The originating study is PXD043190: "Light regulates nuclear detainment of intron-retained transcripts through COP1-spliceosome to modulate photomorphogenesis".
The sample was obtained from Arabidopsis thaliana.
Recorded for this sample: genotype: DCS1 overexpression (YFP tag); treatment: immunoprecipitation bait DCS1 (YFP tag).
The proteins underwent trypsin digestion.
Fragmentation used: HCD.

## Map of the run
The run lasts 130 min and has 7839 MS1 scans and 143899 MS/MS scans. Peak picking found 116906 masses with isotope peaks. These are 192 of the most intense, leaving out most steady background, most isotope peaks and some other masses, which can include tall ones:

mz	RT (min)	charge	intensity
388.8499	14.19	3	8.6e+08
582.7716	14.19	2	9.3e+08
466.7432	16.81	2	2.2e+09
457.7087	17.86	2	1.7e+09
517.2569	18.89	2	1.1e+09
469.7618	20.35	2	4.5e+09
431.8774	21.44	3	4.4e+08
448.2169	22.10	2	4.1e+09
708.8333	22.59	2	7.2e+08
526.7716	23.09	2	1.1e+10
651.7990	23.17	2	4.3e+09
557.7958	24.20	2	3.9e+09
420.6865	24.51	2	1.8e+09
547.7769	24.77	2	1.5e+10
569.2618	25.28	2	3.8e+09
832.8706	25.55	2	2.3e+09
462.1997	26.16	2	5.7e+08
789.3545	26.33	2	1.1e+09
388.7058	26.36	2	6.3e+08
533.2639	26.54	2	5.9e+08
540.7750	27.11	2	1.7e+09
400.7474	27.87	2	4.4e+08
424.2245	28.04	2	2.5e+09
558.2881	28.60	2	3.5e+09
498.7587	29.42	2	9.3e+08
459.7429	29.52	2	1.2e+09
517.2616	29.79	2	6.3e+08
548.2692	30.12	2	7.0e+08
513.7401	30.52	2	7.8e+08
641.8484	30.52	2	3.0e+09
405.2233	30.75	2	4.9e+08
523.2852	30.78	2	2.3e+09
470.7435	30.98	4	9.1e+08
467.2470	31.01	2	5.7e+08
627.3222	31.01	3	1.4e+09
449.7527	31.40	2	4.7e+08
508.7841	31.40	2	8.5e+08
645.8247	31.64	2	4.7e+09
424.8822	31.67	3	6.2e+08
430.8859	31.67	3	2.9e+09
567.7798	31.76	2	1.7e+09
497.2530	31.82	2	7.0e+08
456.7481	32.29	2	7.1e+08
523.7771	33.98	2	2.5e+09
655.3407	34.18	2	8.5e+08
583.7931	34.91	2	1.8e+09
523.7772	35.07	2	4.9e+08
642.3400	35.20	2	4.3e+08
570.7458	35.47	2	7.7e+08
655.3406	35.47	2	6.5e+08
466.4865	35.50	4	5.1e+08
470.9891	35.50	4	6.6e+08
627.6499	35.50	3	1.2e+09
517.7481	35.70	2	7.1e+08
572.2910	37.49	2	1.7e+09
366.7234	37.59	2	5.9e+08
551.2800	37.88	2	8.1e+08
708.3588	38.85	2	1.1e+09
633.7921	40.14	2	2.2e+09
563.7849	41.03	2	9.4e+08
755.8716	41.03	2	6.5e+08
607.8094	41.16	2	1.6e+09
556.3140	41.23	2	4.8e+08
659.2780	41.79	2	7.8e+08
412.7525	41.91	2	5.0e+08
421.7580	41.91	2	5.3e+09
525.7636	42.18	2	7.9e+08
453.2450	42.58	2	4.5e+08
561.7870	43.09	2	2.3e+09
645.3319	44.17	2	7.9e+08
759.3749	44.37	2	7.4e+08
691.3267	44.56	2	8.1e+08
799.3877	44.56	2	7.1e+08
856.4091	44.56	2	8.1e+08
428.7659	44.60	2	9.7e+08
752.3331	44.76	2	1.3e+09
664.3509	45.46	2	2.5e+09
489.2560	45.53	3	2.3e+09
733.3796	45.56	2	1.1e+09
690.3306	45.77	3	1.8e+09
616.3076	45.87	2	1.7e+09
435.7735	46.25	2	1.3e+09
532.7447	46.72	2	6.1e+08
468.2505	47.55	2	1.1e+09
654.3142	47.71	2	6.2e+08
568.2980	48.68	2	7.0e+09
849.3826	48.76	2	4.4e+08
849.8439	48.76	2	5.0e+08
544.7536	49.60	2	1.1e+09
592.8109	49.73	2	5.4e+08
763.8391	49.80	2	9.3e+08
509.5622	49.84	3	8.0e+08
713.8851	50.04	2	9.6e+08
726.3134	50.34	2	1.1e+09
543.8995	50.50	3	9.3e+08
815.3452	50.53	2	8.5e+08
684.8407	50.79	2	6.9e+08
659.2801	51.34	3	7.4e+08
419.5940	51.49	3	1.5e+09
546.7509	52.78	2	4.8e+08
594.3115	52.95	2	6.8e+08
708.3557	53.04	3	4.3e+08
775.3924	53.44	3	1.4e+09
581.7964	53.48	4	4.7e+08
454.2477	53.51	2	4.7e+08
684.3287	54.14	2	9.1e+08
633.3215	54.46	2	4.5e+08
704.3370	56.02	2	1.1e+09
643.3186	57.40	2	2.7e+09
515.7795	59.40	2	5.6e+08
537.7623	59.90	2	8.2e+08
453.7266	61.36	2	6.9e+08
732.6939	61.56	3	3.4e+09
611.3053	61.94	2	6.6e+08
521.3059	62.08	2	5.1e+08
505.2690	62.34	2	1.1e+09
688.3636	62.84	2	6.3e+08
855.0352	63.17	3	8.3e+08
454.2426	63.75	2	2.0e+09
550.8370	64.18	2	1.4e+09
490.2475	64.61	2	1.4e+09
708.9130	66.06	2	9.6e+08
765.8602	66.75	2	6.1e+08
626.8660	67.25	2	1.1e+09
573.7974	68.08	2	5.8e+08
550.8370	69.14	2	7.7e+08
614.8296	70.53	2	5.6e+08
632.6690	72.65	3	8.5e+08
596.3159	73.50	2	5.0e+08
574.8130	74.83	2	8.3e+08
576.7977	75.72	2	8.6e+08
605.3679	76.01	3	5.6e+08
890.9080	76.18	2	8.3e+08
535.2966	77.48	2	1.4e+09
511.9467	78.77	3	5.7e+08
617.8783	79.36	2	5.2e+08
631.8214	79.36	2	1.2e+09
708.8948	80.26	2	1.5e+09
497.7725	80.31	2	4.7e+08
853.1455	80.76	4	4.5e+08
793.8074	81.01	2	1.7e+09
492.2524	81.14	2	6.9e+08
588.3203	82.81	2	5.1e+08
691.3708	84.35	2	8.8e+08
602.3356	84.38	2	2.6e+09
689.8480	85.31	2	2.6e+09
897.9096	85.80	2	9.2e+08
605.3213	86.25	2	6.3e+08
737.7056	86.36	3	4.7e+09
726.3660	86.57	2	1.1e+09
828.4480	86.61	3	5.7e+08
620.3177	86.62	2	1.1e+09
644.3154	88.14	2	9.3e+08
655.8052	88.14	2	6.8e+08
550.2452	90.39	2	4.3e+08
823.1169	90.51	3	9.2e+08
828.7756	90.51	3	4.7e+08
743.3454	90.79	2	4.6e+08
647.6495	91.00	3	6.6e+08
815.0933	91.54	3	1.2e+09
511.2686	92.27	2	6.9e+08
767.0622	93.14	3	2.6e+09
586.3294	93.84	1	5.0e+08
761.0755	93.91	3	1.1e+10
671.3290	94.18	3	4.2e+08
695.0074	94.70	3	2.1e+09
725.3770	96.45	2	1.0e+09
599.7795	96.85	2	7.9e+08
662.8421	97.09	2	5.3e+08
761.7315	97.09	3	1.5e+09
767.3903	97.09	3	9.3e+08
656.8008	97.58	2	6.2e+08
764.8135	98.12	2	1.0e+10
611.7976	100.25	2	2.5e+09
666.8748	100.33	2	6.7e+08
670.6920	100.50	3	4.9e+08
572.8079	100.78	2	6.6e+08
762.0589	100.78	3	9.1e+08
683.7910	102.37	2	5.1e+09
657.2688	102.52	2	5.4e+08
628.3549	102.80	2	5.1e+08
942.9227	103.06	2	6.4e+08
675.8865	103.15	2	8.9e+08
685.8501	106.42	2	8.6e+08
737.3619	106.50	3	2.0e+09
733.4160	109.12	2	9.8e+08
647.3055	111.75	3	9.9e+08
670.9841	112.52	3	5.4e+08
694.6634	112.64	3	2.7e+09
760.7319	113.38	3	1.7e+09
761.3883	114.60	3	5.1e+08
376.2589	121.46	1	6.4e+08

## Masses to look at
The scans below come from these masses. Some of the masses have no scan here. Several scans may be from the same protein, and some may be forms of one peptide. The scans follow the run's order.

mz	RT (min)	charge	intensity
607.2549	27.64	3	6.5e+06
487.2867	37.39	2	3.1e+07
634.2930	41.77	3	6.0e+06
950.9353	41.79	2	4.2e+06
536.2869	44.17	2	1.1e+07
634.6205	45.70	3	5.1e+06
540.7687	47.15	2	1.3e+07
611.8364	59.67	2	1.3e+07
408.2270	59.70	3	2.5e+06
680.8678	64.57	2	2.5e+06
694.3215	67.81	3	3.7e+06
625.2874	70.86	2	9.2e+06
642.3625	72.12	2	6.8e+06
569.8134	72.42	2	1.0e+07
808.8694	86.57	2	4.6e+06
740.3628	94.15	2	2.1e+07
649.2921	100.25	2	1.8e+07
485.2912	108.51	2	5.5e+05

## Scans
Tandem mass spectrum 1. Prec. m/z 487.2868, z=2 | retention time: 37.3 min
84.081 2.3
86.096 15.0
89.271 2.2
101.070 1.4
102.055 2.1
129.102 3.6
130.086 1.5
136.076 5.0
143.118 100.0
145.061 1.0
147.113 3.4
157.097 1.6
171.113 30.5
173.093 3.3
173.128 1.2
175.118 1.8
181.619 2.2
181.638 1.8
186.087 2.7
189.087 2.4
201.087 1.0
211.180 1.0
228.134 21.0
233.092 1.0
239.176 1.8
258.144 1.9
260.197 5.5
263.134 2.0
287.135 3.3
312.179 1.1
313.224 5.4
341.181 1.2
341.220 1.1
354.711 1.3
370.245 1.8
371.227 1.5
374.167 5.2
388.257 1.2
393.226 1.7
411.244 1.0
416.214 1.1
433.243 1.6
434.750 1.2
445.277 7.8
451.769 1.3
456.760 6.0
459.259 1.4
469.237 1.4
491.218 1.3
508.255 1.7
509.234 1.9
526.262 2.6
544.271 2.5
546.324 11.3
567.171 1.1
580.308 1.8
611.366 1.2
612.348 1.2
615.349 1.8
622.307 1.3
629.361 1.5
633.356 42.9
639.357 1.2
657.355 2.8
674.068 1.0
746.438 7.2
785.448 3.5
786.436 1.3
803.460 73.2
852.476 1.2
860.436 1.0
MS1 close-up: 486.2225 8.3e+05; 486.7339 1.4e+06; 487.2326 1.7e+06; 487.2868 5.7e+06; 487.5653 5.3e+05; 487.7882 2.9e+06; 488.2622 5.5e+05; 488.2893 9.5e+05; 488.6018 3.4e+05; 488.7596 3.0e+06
Sequences that fit: {"AVGLSTGQIK": 0.99}
From: Bifunctional enolase 2/transcriptional activator (ENO2, P25696)
Peak identities: 84.081 is Imm-K-NH3; 86.096 is Imm-L/I; 101.070 is Imm-Q; 129.102 is y1-H2O; 130.086 is y1-NH3; 143.118 is a2; 147.113 is y1; 157.097 is internal-VG; 171.113 is b2; 186.087 is internal-GQ; 189.087 is internal-ST; 228.134 is b3; 258.144 is internal-GLS; 260.197 is y2; 287.135 is internal-TGQ; 313.224 is a4; 341.220 is b4; 370.245 is y3-H2O; 371.227 is y3-NH3; 374.167 is internal-STGQ; 388.257 is y3; 393.226 is y8-H2O++; 445.277 is y4; 451.769 is y9++; 546.324 is y5; 615.349 is y6-H2O; 633.356 is y6; 746.438 is y7; 785.448 is y8-H2O; 786.436 is y8-NH3; 803.460 is y8

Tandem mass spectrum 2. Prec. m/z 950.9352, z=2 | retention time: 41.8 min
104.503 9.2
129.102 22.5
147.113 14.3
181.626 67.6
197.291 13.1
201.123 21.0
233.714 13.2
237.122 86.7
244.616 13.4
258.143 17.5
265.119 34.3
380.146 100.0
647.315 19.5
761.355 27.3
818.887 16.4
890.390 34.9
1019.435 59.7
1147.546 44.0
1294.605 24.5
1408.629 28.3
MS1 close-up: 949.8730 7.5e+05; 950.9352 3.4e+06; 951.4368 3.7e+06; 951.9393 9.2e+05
Sequences that fit: {"TYDLNFKEENNNGSQK": 0.99}
From: Bifunctional enolase 2/transcriptional activator (ENO2, P25696)
Peak identities: 129.102 is y1-H2O; 147.113 is y1; 237.122 is a2; 258.143 is y2-NH3; 265.119 is b2; 380.146 is b3; 647.315 is y6; 761.355 is y7; 818.887 is y14++; 890.390 is y8; 1019.435 is y9; 1147.546 is y10; 1294.605 is y11; 1408.629 is y12

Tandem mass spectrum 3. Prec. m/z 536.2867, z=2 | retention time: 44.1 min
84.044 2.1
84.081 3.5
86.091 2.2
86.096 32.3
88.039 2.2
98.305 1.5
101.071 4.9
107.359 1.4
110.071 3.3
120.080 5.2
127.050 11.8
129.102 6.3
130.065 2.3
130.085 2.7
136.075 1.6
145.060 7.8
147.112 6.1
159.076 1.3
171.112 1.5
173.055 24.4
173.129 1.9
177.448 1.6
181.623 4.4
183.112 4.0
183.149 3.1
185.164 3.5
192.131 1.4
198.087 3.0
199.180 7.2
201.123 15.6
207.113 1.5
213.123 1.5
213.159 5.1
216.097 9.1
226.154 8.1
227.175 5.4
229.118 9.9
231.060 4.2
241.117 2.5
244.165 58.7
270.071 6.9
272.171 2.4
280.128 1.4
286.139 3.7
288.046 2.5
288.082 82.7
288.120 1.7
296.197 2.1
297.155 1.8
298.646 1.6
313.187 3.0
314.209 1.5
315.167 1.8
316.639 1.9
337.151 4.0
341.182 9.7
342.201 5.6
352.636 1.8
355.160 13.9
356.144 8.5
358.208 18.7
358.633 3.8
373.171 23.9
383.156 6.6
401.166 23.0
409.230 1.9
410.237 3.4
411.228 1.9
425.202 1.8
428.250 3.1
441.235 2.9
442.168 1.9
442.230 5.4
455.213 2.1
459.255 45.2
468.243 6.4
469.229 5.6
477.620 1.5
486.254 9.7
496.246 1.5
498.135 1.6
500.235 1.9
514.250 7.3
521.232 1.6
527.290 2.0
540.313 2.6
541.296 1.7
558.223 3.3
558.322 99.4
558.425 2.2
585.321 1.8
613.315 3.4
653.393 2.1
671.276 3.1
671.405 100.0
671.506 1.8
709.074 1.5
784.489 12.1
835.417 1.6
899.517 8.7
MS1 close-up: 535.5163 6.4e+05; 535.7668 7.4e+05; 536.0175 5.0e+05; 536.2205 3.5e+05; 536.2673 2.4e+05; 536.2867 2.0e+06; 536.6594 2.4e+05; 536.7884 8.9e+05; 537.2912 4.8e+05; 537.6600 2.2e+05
Sequences that fit: {"GDDLLVTNPK": 0.99}
From: Bifunctional enolase 2/transcriptional activator (ENO2, P25696) (or a close relative)
Peak identities: 84.081 is Imm-K-NH3; 86.096 is Imm-L/I; 88.039 is Imm-D; 129.102 is y1-H2O; 130.085 is y1-NH3; 145.060 is a2; 147.112 is y1; 173.055 is b2; 173.129 is internal-VT-CO; 183.112 is internal-VT-H2O; 185.164 is internal-LV-CO; 198.087 is internal-TN-H2O; 199.180 is internal-LL-CO; 201.123 is internal-VT; 213.159 is internal-LV; 216.097 is internal-TN; 226.154 is y2-H2O; 227.175 is internal-LL; 229.118 is internal-DL; 231.060 is internal-DD; 244.165 is y2; 270.071 is b3-H2O; 288.082 is b3; 296.197 is internal-LVT-H2O; 297.155 is internal-VTN-H2O; 314.209 is internal-LVT; 315.167 is internal-VTN; 341.182 is y3-NH3; 342.201 is internal-DLL; 358.208 is y3; 373.171 is a4; 383.156 is b4-H2O; 401.166 is b4; 428.250 is internal-LVTN; 442.230 is y4-NH3; 459.255 is y4; 486.254 is a5; 514.250 is b5; 540.313 is y5-H2O; 541.296 is y5-NH3; 558.322 is y5; 585.321 is a6; 613.315 is b6; 653.393 is y6-H2O; 671.405 is y6; 784.489 is y7; 899.517 is y8

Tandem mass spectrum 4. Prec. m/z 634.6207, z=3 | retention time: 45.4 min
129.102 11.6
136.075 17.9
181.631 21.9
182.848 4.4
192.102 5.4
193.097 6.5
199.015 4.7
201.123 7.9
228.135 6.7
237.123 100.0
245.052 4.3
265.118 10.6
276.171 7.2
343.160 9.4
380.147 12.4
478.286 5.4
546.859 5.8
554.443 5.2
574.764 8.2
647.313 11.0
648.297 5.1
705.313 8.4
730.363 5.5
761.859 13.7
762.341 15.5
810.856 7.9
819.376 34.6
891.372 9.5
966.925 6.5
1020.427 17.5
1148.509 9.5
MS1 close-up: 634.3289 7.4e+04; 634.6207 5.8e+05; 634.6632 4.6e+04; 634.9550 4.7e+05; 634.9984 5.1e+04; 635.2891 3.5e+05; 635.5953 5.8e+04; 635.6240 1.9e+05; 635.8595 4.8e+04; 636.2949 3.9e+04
Compared with scan 2, this peptide measures about 0.98 Da heavier. Shared peaks include that scan's b2, b3 and y6. Moved by the same mass, divided by the ion's charge: scan 2's y7 to 762.341, y8 to 891.372, y9 to 1020.427, y10 to 1148.509, y14++ to 819.376.
Sequences that fit: {"TYDLNFKEEN[+0.9840]NNGSQK": 0.65, "TYDLNFKEENNN[+0.9840]GSQK": 0.25, "TYDLNFKEENN[+0.9840]NGSQK": 0.05}
The fragments leave the site open.
From: Bifunctional enolase 2/transcriptional activator (ENO2, P25696)
Peak identities under the best match: 129.102 is y1-H2O; 136.075 is Imm-Y; 228.135 is internal-LN; 237.123 is a2; 265.118 is b2; 276.171 is internal-FK; 343.160 is internal-DLN; 380.147 is b3; 574.764 is y10++; 647.313 is y6; 648.297 is y11++; 705.313 is y12++; 761.859 is y13++; 762.341 is y7; 810.856 is y14-NH3++; 819.376 is y14++; 891.372 is y8; 1020.427 is y9; 1148.509 is y10

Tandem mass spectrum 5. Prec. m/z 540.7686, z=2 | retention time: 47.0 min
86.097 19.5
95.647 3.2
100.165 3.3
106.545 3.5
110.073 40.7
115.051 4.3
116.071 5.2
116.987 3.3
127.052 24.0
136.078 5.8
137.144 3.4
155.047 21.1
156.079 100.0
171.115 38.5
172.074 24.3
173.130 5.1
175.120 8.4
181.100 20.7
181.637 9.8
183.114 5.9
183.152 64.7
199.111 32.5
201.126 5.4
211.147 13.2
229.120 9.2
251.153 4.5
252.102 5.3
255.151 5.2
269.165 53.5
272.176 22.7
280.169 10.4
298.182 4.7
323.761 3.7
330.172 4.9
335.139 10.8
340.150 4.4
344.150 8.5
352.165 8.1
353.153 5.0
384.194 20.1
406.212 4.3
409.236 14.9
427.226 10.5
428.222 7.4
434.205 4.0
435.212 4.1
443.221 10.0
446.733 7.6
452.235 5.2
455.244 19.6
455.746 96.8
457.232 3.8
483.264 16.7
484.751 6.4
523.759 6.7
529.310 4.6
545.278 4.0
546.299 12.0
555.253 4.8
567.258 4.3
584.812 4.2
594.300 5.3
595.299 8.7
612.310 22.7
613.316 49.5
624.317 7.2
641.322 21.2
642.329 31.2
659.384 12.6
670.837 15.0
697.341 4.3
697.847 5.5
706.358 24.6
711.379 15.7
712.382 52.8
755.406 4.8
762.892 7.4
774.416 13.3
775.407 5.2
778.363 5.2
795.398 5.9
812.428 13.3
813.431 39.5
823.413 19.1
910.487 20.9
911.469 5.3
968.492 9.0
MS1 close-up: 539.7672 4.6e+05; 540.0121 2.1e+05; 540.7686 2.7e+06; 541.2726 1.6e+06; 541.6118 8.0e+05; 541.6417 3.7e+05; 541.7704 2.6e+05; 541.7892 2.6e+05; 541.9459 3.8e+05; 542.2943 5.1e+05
Sequences that fit: {"GNPTVEVDIH": 0.99}
From: Bifunctional enolase 2/transcriptional activator (ENO2, P25696)
Peak identities: 86.097 is Imm-L/I; 110.073 is Imm-H; 155.047 is b2-NH3; 156.079 is y1; 172.074 is b2; 251.153 is y2-H2O; 252.102 is b3-NH3; 269.165 is y2; 280.169 is internal-PTV-H2O; 298.182 is internal-PTV; 330.172 is internal-TVE; 344.150 is internal-EVD; 352.165 is b4-H2O; 353.153 is b4-NH3; 384.194 is y3; 427.226 is internal-PTVE; 443.221 is internal-VEVD; 455.244 is y8++; 483.264 is y4; 594.300 is y5-H2O; 612.310 is y5; 641.322 is internal-PTVEVD; 711.379 is y6; 812.428 is y7

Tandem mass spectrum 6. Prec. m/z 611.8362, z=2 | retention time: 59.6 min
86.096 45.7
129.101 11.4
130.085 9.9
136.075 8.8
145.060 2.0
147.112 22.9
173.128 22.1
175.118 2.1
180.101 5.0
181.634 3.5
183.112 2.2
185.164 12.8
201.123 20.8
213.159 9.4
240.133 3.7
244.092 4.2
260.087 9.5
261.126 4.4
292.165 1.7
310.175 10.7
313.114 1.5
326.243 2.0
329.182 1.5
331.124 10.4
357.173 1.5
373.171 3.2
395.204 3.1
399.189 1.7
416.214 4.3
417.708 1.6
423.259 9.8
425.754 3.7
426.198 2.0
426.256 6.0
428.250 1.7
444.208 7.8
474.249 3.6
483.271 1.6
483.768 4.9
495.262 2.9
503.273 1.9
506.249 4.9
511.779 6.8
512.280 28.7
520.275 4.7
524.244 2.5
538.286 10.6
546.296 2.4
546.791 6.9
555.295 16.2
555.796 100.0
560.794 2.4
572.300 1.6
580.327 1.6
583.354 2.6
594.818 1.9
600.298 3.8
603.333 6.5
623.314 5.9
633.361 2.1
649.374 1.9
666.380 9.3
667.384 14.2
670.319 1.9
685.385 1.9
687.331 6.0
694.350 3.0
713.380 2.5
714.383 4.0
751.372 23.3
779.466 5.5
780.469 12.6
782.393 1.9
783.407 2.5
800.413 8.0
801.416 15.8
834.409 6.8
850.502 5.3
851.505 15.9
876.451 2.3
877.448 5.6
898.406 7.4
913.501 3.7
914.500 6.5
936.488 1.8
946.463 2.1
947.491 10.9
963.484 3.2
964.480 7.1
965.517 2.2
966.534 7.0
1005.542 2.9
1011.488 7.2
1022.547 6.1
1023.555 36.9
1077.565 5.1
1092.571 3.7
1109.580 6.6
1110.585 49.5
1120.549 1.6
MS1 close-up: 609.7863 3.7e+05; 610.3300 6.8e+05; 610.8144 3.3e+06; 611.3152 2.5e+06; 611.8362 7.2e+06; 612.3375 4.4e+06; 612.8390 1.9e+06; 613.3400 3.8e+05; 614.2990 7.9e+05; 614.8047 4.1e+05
Sequences that fit: {"ISGDALKDLYK": 0.99}
From: Bifunctional enolase 2/transcriptional activator (ENO2, P25696)
Peak identities: 86.096 is Imm-L/I; 129.101 is y1-H2O; 130.085 is y1-NH3; 136.075 is Imm-Y; 147.112 is y1; 173.128 is a2; 183.112 is b2-H2O; 201.123 is b2; 240.133 is b3-H2O; 244.092 is internal-GDA; 260.087 is internal-SGD; 292.165 is y2-H2O; 310.175 is y2; 331.124 is internal-SGDA; 373.171 is b4; 416.214 is a5; 423.259 is y3; 425.754 is y7++; 426.198 is b5-H2O; 428.250 is internal-DALK; 444.208 is b5; 483.271 is y8++; 511.779 is y9++; 520.275 is y4-H2O; 538.286 is y4; 555.295 is y10++; 666.380 is y5; 685.385 is b7; 779.466 is y6; 800.413 is b8; 850.502 is y7; 913.501 is b9; 1022.547 is y9; 1109.580 is y10

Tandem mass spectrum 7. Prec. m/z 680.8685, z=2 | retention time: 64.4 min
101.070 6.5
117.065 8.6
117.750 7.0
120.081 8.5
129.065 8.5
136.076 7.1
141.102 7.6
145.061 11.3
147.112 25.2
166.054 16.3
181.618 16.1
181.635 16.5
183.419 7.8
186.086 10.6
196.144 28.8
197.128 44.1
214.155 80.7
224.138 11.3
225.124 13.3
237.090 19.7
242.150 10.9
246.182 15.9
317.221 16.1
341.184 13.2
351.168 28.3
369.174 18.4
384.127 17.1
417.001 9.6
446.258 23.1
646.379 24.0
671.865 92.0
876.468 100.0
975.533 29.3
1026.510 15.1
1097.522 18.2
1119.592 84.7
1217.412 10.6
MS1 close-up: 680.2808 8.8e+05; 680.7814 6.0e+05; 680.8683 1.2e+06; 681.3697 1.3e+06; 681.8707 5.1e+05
Sequences that fit: {"QIGSVTESIEAVK": 0.99}
From: Bifunctional enolase 2/transcriptional activator (ENO2, P25696)
Peak identities: 101.070 is a1; 117.065 is internal-GS-CO; 145.061 is internal-GS; 147.112 is y1; 214.155 is a2; 224.138 is b2-H2O; 225.124 is b2-NH3; 242.150 is b2; 246.182 is y2; 317.221 is y3; 369.174 is b4-NH3; 446.258 is y4; 646.379 is y6; 671.865 is precursor-H2O++; 876.468 is y8; 975.533 is y9; 1026.510 is b10-H2O; 1119.592 is y11

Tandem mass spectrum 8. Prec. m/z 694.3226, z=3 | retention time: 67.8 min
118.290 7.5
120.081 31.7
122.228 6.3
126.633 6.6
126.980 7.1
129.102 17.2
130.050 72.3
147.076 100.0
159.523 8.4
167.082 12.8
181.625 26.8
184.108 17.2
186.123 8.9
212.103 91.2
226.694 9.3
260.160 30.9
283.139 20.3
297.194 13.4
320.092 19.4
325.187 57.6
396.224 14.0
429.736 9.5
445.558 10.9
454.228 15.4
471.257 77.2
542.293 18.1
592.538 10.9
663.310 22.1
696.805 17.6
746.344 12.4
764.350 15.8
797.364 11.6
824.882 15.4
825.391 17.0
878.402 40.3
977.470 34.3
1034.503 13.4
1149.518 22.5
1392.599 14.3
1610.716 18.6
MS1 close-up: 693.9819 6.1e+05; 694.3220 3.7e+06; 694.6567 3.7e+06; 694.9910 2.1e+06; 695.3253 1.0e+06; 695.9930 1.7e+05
Sequences that fit: {"KYGQDATNVGDEGGFAPNIQ": 0.99}
From: Bifunctional enolase 2/transcriptional activator (ENO2, P25696)
Peak identities: 120.081 is Imm-F; 130.050 is y1-NH3; 147.076 is y1; 184.108 is internal-PN-CO; 212.103 is internal-PN; 260.160 is y2; 283.139 is internal-APN; 325.187 is internal-PNI; 396.224 is internal-APNI; 454.228 is y4-NH3; 471.257 is y4; 542.293 is y5; 663.310 is b6; 696.805 is b14++; 746.344 is b7-H2O; 878.402 is b8; 977.470 is b9; 1149.518 is b11; 1392.599 is b14; 1610.716 is b16

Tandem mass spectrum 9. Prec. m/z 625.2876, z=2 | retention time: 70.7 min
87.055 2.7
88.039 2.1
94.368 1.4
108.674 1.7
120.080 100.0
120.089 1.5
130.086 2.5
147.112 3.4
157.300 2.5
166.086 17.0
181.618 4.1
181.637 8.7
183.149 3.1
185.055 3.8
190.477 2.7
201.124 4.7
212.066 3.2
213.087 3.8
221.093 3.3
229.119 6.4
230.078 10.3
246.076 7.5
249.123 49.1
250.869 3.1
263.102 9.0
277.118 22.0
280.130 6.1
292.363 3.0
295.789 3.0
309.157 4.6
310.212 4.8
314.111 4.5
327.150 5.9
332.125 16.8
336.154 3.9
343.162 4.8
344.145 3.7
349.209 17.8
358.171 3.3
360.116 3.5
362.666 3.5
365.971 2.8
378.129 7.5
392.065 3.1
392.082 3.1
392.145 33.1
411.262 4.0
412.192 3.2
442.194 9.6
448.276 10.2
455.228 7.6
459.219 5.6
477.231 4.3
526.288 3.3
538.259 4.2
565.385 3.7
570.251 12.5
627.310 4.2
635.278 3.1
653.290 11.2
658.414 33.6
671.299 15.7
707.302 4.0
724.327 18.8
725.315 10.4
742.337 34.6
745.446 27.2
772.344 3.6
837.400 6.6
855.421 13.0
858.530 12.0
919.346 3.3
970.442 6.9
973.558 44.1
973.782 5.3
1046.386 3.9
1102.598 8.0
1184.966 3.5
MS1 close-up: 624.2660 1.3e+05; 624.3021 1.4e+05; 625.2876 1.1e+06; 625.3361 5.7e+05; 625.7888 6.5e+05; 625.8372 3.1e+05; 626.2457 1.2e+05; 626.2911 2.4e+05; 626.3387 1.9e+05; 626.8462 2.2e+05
Sequences that fit: {"DPTQQTAIDNF": 0.99}
From: Bifunctional enolase 2/transcriptional activator (ENO2, P25696)
Peak identities: 87.055 is Imm-N; 88.039 is a1; 120.080 is Imm-F; 166.086 is y1; 213.087 is b2; 263.102 is y2-NH3; 280.130 is y2; 343.162 is internal-IDN; 358.171 is internal-TQQ; 378.129 is y3-NH3; 442.194 is b4; 455.228 is internal-PTQQ; 459.219 is internal-TQQT; 570.251 is b5; 627.310 is internal-PTQQTA; 653.290 is b6-H2O; 671.299 is b6; 724.327 is b7-H2O; 725.315 is b7-NH3; 742.337 is b7; 855.421 is b8; 970.442 is b9

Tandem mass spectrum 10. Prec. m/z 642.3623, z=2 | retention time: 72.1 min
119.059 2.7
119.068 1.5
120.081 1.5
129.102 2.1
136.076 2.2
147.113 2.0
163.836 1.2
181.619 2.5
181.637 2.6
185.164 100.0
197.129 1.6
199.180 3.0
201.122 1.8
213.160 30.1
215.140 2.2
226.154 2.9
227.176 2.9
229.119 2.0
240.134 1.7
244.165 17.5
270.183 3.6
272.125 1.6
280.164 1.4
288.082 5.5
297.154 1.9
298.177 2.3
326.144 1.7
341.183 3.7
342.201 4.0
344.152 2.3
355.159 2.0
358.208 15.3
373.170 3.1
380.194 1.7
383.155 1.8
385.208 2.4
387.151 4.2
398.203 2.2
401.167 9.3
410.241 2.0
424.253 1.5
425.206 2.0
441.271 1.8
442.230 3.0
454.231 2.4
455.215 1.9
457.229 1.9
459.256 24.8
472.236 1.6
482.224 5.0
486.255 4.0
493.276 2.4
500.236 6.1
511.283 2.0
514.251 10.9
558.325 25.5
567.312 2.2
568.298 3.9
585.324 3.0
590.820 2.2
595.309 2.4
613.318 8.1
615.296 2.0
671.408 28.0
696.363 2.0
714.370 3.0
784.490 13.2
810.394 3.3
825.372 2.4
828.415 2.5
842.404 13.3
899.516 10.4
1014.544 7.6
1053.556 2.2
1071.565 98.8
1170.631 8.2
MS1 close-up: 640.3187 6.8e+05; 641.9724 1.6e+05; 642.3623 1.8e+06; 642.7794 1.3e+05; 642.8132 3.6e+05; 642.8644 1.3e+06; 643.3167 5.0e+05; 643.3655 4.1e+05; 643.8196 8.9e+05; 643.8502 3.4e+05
Compared with scan 3, this peptide measures about 212.15 Da heavier. Recurring here: scan 3's y1, y2, y3, y4, y5, y6, y7 and y8. Shifted by that mass: scan 3's b2 to 385.208 (b4 here), b3 to 500.236 (b5 here), b4 to 613.318 (b6 here).
Sequences that fit: {"IVGDDLLVTNPK": 0.90, "LVGDDLLVTNPK": 0.10}
The sequence fits with Ile and with Leu.
From: Bifunctional enolase 2/transcriptional activator (ENO2, P25696) (or a close relative)
Peak identities under the best match: 129.102 is y1-H2O; 147.113 is y1; 185.164 is a2; 199.180 is internal-LL-CO; 201.122 is internal-VT; 213.160 is b2; 226.154 is y2-H2O; 227.176 is internal-LL; 229.119 is internal-DL; 244.165 is y2; 270.183 is b3; 272.125 is internal-VGD; 288.082 is internal-GDD; 341.183 is y3-NH3; 342.201 is internal-DLL; 358.208 is y3; 385.208 is b4; 387.151 is internal-VGDD; 401.167 is internal-GDDL; 441.271 is internal-DLLV; 442.230 is y4-NH3; 457.229 is internal-DDLL; 459.256 is y4; 472.236 is a5; 482.224 is b5-H2O; 500.236 is b5; 558.325 is y5; 585.324 is a6; 595.309 is b6-H2O; 613.318 is b6; 671.408 is y6; 784.490 is y7; 899.516 is y8; 1014.544 is y9; 1053.556 is y10-H2O; 1071.565 is y10; 1170.631 is y11

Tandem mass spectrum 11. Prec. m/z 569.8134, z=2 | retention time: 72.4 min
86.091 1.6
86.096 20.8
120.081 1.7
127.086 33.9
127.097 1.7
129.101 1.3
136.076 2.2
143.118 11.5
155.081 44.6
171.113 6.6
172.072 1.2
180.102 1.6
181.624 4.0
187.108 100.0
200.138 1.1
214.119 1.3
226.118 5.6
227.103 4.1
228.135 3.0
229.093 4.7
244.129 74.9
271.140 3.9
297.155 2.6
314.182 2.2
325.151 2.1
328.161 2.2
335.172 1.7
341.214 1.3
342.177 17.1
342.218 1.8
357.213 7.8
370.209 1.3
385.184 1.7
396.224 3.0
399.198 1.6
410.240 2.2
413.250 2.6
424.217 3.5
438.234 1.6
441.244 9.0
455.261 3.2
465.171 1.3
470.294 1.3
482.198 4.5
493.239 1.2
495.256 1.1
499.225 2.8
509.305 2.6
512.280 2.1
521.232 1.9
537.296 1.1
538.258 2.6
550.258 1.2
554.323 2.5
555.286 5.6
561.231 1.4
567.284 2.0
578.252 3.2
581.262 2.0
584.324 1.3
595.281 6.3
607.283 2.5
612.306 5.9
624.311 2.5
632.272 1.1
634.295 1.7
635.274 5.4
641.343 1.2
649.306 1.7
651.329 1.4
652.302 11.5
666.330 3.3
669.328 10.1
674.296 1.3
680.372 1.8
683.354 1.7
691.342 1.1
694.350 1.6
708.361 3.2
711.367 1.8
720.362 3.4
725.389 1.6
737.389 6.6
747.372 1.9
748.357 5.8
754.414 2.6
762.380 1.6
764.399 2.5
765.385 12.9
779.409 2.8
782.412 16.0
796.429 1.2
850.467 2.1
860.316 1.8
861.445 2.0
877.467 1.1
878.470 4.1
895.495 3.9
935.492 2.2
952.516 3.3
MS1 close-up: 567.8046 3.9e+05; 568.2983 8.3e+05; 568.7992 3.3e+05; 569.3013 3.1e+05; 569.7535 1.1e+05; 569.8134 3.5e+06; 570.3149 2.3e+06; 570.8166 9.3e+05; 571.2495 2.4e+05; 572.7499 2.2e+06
Sequences that fit: {"AVGNVNNIIGPA": 0.99}
From: Bifunctional enolase 2/transcriptional activator (ENO2, P25696)
Peak identities: 86.096 is Imm-L/I; 127.086 is internal-GP-CO; 143.118 is a2; 155.081 is internal-GP; 171.113 is b2; 172.072 is internal-GN; 187.108 is y2; 200.138 is a3; 214.119 is internal-NV; 226.118 is y3-H2O; 228.135 is b3; 229.093 is internal-NN; 244.129 is y3; 271.140 is internal-VGN; 314.182 is a4; 325.151 is b4-NH3; 328.161 is internal-NVN; 341.214 is internal-NII; 342.177 is b4; 357.213 is y4; 370.209 is internal-VGNV; 385.184 is internal-GNVN; 413.250 is a5; 424.217 is b5-NH3; 441.244 is b5; 455.261 is internal-NNII; 470.294 is y5; 538.258 is b6-NH3; 555.286 is b6; 652.302 is b7-NH3; 669.328 is b7; 754.414 is a8; 764.399 is b8-H2O; 765.385 is b8-NH3; 782.412 is b8; 878.470 is b9-NH3; 895.495 is b9; 935.492 is b10-NH3; 952.516 is b10

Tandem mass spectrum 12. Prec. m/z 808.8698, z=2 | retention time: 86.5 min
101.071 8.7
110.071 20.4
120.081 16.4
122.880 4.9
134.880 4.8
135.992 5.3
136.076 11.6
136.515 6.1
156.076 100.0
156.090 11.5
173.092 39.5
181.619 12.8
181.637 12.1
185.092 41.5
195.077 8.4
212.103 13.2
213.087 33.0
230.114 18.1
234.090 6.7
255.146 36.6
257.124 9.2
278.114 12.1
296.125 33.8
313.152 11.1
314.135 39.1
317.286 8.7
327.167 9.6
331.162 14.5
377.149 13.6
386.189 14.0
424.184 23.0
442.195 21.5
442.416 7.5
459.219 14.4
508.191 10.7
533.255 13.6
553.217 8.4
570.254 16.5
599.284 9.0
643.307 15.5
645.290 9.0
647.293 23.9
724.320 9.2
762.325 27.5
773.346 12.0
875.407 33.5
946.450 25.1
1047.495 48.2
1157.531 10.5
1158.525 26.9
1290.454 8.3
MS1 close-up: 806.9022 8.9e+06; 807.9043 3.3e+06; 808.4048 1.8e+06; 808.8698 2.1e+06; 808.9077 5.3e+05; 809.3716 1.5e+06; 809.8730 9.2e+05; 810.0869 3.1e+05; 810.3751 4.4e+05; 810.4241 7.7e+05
Against scan 9, this peptide measures about 367.16 Da heavier. Shared peaks include that scan's b2, b4 and b5. Shifted by that mass: that scan's y1 to 533.255 (y4 here), y2 to 647.293 (y5 here).
Sequences that fit: {"DPTQQTAIDNFMVH": 0.99}
From: Bifunctional enolase 2/transcriptional activator (ENO2, P25696)
Peak identities: 101.071 is Imm-Q; 110.071 is Imm-H; 120.081 is Imm-F; 156.076 is y1; 173.092 is internal-TA; 185.092 is a2; 195.077 is b2-H2O; 212.103 is internal-TQ-H2O; 213.087 is b2; 230.114 is internal-TQ; 255.146 is y2; 257.124 is internal-QQ; 296.125 is b3-H2O; 314.135 is b3; 327.167 is internal-PTQ; 377.149 is internal-DNF; 386.189 is y3; 424.184 is b4-H2O; 442.195 is b4; 459.219 is internal-TQQT; 533.255 is y4; 553.217 is b5-NH3; 570.254 is b5; 643.307 is y11-H2O++; 647.293 is y5; 724.320 is b7-H2O; 762.325 is y6; 875.407 is y7; 946.450 is y8; 1047.495 is y9; 1157.531 is y10-H2O; 1158.525 is y10-NH3

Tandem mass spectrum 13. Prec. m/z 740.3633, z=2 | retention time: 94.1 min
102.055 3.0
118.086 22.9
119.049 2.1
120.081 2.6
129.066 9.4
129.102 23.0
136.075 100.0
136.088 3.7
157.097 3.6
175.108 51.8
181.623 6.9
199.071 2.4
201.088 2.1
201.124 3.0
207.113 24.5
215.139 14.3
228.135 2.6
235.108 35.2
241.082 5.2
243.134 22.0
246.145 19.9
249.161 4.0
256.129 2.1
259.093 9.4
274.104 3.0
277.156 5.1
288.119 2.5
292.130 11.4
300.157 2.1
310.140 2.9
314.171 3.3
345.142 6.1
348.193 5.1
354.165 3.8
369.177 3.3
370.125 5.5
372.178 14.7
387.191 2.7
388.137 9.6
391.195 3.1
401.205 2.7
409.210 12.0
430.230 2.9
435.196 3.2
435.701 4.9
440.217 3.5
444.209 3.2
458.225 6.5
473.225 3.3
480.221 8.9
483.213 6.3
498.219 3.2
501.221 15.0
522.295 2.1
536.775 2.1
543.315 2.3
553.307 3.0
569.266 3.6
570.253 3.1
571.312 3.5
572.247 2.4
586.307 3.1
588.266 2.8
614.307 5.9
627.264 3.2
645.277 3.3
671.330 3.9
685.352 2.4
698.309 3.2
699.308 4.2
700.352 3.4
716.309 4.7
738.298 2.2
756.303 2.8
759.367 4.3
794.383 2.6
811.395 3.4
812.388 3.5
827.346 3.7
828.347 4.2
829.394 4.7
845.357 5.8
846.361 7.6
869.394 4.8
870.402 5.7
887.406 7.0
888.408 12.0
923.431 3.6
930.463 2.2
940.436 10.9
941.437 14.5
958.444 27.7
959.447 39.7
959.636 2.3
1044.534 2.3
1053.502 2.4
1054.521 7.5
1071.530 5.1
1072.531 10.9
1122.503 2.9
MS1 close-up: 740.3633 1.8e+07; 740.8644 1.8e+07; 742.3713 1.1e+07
Sequences that fit: {"IEEELGSEAIYAGV": 0.99}
From: Bifunctional enolase 2/transcriptional activator (ENO2, P25696)
Peak identities: 102.055 is Imm-E; 118.086 is y1; 129.066 is internal-AG; 136.075 is Imm-Y; 157.097 is y2-H2O; 175.108 is y2; 201.088 is internal-EA; 207.113 is internal-YA-CO; 215.139 is a2; 228.135 is y3-H2O; 235.108 is internal-YA; 241.082 is internal-EE-H2O; 243.134 is b2; 246.145 is y3; 249.161 is internal-IY-CO; 259.093 is internal-EE; 274.104 is internal-GSE; 277.156 is internal-IY; 288.119 is internal-SEA; 292.130 is internal-YAG; 300.157 is internal-ELG; 314.171 is internal-EAI; 345.142 is internal-GSEA; 348.193 is internal-AIY; 354.165 is b3-H2O; 370.125 is internal-EEE-H2O; 372.178 is b3; 387.191 is internal-ELGS; 388.137 is internal-EEE; 401.205 is internal-SEAI; 409.210 is y4; 473.225 is a4; 483.213 is b4-H2O; 501.221 is b4; 522.295 is y5; 586.307 is a5; 614.307 is b5; 671.330 is b6; 869.394 is b8-H2O; 887.406 is b8; 940.436 is b9-H2O; 958.444 is b9; 1053.502 is b10-H2O; 1071.530 is b10

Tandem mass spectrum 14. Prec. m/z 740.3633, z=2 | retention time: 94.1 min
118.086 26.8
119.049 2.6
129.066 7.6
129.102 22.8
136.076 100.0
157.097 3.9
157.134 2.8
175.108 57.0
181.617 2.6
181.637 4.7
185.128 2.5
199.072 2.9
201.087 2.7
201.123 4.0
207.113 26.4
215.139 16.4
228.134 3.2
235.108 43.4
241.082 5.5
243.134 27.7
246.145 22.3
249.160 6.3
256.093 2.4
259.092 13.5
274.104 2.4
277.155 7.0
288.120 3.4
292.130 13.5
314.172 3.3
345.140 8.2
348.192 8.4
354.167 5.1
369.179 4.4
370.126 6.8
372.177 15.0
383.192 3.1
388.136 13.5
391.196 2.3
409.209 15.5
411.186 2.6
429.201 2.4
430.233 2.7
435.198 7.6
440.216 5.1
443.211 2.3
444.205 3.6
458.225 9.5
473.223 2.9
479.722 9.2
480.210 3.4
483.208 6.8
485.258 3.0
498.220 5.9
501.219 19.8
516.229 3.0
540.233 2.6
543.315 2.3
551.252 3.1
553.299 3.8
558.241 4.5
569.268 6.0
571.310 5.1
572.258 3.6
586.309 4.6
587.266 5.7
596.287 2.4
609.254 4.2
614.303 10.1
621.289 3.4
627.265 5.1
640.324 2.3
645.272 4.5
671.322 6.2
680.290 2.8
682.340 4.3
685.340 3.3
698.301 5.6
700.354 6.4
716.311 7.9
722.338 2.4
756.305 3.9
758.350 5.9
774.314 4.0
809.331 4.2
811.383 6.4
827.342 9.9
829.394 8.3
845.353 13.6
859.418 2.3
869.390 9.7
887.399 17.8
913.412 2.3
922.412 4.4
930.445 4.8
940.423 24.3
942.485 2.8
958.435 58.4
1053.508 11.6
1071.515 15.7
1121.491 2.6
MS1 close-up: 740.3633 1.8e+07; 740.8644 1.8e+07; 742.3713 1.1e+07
The same precursor as scan 13 and at about the same time. The peaks in common include that scan's b6, b8, b9, b10, y1, y2, y3 and y4.
Sequences that fit: {"IEEELGSEAIYAGV": 0.99}
From: Bifunctional enolase 2/transcriptional activator (ENO2, P25696)
Peak identities: 118.086 is y1; 129.066 is internal-AG; 136.076 is Imm-Y; 157.097 is y2-H2O; 157.134 is internal-AI-CO; 175.108 is y2; 185.128 is internal-AI; 201.087 is internal-EA; 207.113 is internal-YA-CO; 215.139 is a2; 228.134 is y3-H2O; 235.108 is internal-YA; 241.082 is internal-EE-H2O; 243.134 is b2; 246.145 is y3; 249.160 is internal-IY-CO; 256.093 is internal-GSE-H2O; 259.092 is internal-EE; 274.104 is internal-GSE; 277.155 is internal-IY; 288.120 is internal-SEA; 292.130 is internal-YAG; 314.172 is internal-EAI; 345.140 is internal-GSEA; 348.192 is internal-AIY; 354.167 is b3-H2O; 370.126 is internal-EEE-H2O; 372.177 is b3; 388.136 is internal-EEE; 391.196 is y4-H2O; 409.209 is y4; 429.201 is internal-EELG; 473.223 is a4; 483.208 is b4-H2O; 501.219 is b4; 586.309 is a5; 596.287 is b5-H2O; 614.303 is b5; 671.322 is b6; 758.350 is b7; 869.390 is b8-H2O; 887.399 is b8; 930.445 is a9; 940.423 is b9-H2O; 958.435 is b9; 1053.508 is b10-H2O; 1071.515 is b10

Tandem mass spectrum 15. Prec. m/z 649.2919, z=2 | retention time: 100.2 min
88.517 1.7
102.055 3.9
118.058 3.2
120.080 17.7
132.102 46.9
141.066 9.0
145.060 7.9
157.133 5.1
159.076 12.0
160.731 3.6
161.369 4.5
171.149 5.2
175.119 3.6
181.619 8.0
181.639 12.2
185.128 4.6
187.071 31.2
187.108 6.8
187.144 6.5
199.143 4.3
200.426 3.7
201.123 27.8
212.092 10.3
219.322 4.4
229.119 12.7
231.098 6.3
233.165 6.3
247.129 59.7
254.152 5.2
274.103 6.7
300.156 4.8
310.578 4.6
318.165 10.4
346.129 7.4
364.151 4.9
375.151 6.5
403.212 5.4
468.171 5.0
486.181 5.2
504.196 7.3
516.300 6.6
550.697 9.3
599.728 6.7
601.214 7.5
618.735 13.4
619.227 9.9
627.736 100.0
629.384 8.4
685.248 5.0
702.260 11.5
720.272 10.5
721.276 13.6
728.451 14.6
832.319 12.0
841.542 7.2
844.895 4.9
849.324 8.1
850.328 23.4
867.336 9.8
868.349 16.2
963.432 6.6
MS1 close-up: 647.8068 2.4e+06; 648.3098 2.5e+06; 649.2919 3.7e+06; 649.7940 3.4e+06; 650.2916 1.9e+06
Sequences that fit: {"SGETEDTFIADL": 0.99}
From: Bifunctional enolase 2/transcriptional activator (ENO2, P25696)
Peak identities: 102.055 is Imm-E; 120.080 is Imm-F; 132.102 is y1; 145.060 is b2; 229.119 is y2-H2O; 247.129 is y2; 274.103 is b3; 300.156 is y3-H2O; 318.165 is y3; 364.151 is internal-DTF; 375.151 is b4; 486.181 is b5-H2O; 504.196 is b5; 601.214 is b6-H2O; 619.227 is b6; 702.260 is b7-H2O; 720.272 is b7; 849.324 is b8-H2O; 867.336 is b8

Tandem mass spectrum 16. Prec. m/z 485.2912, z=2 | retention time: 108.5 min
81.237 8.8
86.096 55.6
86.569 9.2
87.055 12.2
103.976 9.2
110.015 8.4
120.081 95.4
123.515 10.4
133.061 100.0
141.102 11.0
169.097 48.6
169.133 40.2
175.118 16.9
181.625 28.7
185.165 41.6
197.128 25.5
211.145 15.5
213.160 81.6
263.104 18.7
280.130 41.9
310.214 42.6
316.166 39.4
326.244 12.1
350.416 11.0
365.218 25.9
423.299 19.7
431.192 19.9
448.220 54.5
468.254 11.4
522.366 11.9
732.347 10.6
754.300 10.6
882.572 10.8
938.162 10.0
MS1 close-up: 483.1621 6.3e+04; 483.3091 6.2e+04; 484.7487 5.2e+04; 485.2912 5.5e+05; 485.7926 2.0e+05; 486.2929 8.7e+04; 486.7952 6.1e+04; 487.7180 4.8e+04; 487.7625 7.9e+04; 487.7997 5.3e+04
Sequences that fit: {"IVLPVPAFN": 0.99}
From: Bifunctional enolase 2/transcriptional activator (ENO2, P25696)
Peak identities: 86.096 is Imm-L/I; 87.055 is Imm-N; 120.081 is Imm-F; 133.061 is y1; 141.102 is internal-PA-CO; 169.097 is internal-PA; 169.133 is internal-PV-CO; 185.165 is a2; 197.128 is internal-PV; 211.145 is internal-LP; 213.160 is b2; 263.104 is y2-NH3; 280.130 is y2; 310.214 is internal-VLP; 316.166 is internal-PAF; 326.244 is b3; 365.218 is internal-PVPA; 423.299 is b4; 431.192 is y4-NH3; 448.220 is y4; 522.366 is b5

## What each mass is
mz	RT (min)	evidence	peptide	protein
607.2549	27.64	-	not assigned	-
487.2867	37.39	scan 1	AVGLSTGQIK	ENO2
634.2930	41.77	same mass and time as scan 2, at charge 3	TYDLNFKEENNNGSQK	ENO2
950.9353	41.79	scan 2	TYDLNFKEENNNGSQK	ENO2
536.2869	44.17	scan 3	GDDLLVTNPK	ENO2 (or a close relative)
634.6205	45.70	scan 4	TYDLNFKEEN[+0.9840]NNGSQK (site uncertain)	ENO2
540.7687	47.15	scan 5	GNPTVEVDIH	ENO2
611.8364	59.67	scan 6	ISGDALKDLYK	ENO2
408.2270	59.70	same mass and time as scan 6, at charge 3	ISGDALKDLYK	ENO2
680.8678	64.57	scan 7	QIGSVTESIEAVK	ENO2
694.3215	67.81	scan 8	KYGQDATNVGDEGGFAPNIQ	ENO2
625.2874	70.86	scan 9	DPTQQTAIDNF	ENO2
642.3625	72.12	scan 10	IVGDDLLVTNPK	ENO2 (or a close relative)
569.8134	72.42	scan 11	AVGNVNNIIGPA	ENO2
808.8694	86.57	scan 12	DPTQQTAIDNFMVH	ENO2
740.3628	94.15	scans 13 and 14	IEEELGSEAIYAGV	ENO2
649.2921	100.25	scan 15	SGETEDTFIADL	ENO2
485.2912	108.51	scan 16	IVLPVPAFN	ENO2

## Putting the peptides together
- Scans 1, 2, 3, 4, 5, 6, 7, 8, 9, 10, 11, 12, 13, 14, 15 and 16: 14 peptides of Bifunctional enolase 2/transcriptional activator (ENO2, P25696). These scans cover residues 17-26, 66-77, 82-95, 148-156, 204-223, 262-288, 324-335, 355-367, 382-403 and 422-435 of its 444 residues. 2 of the peptides could also come from a close relative.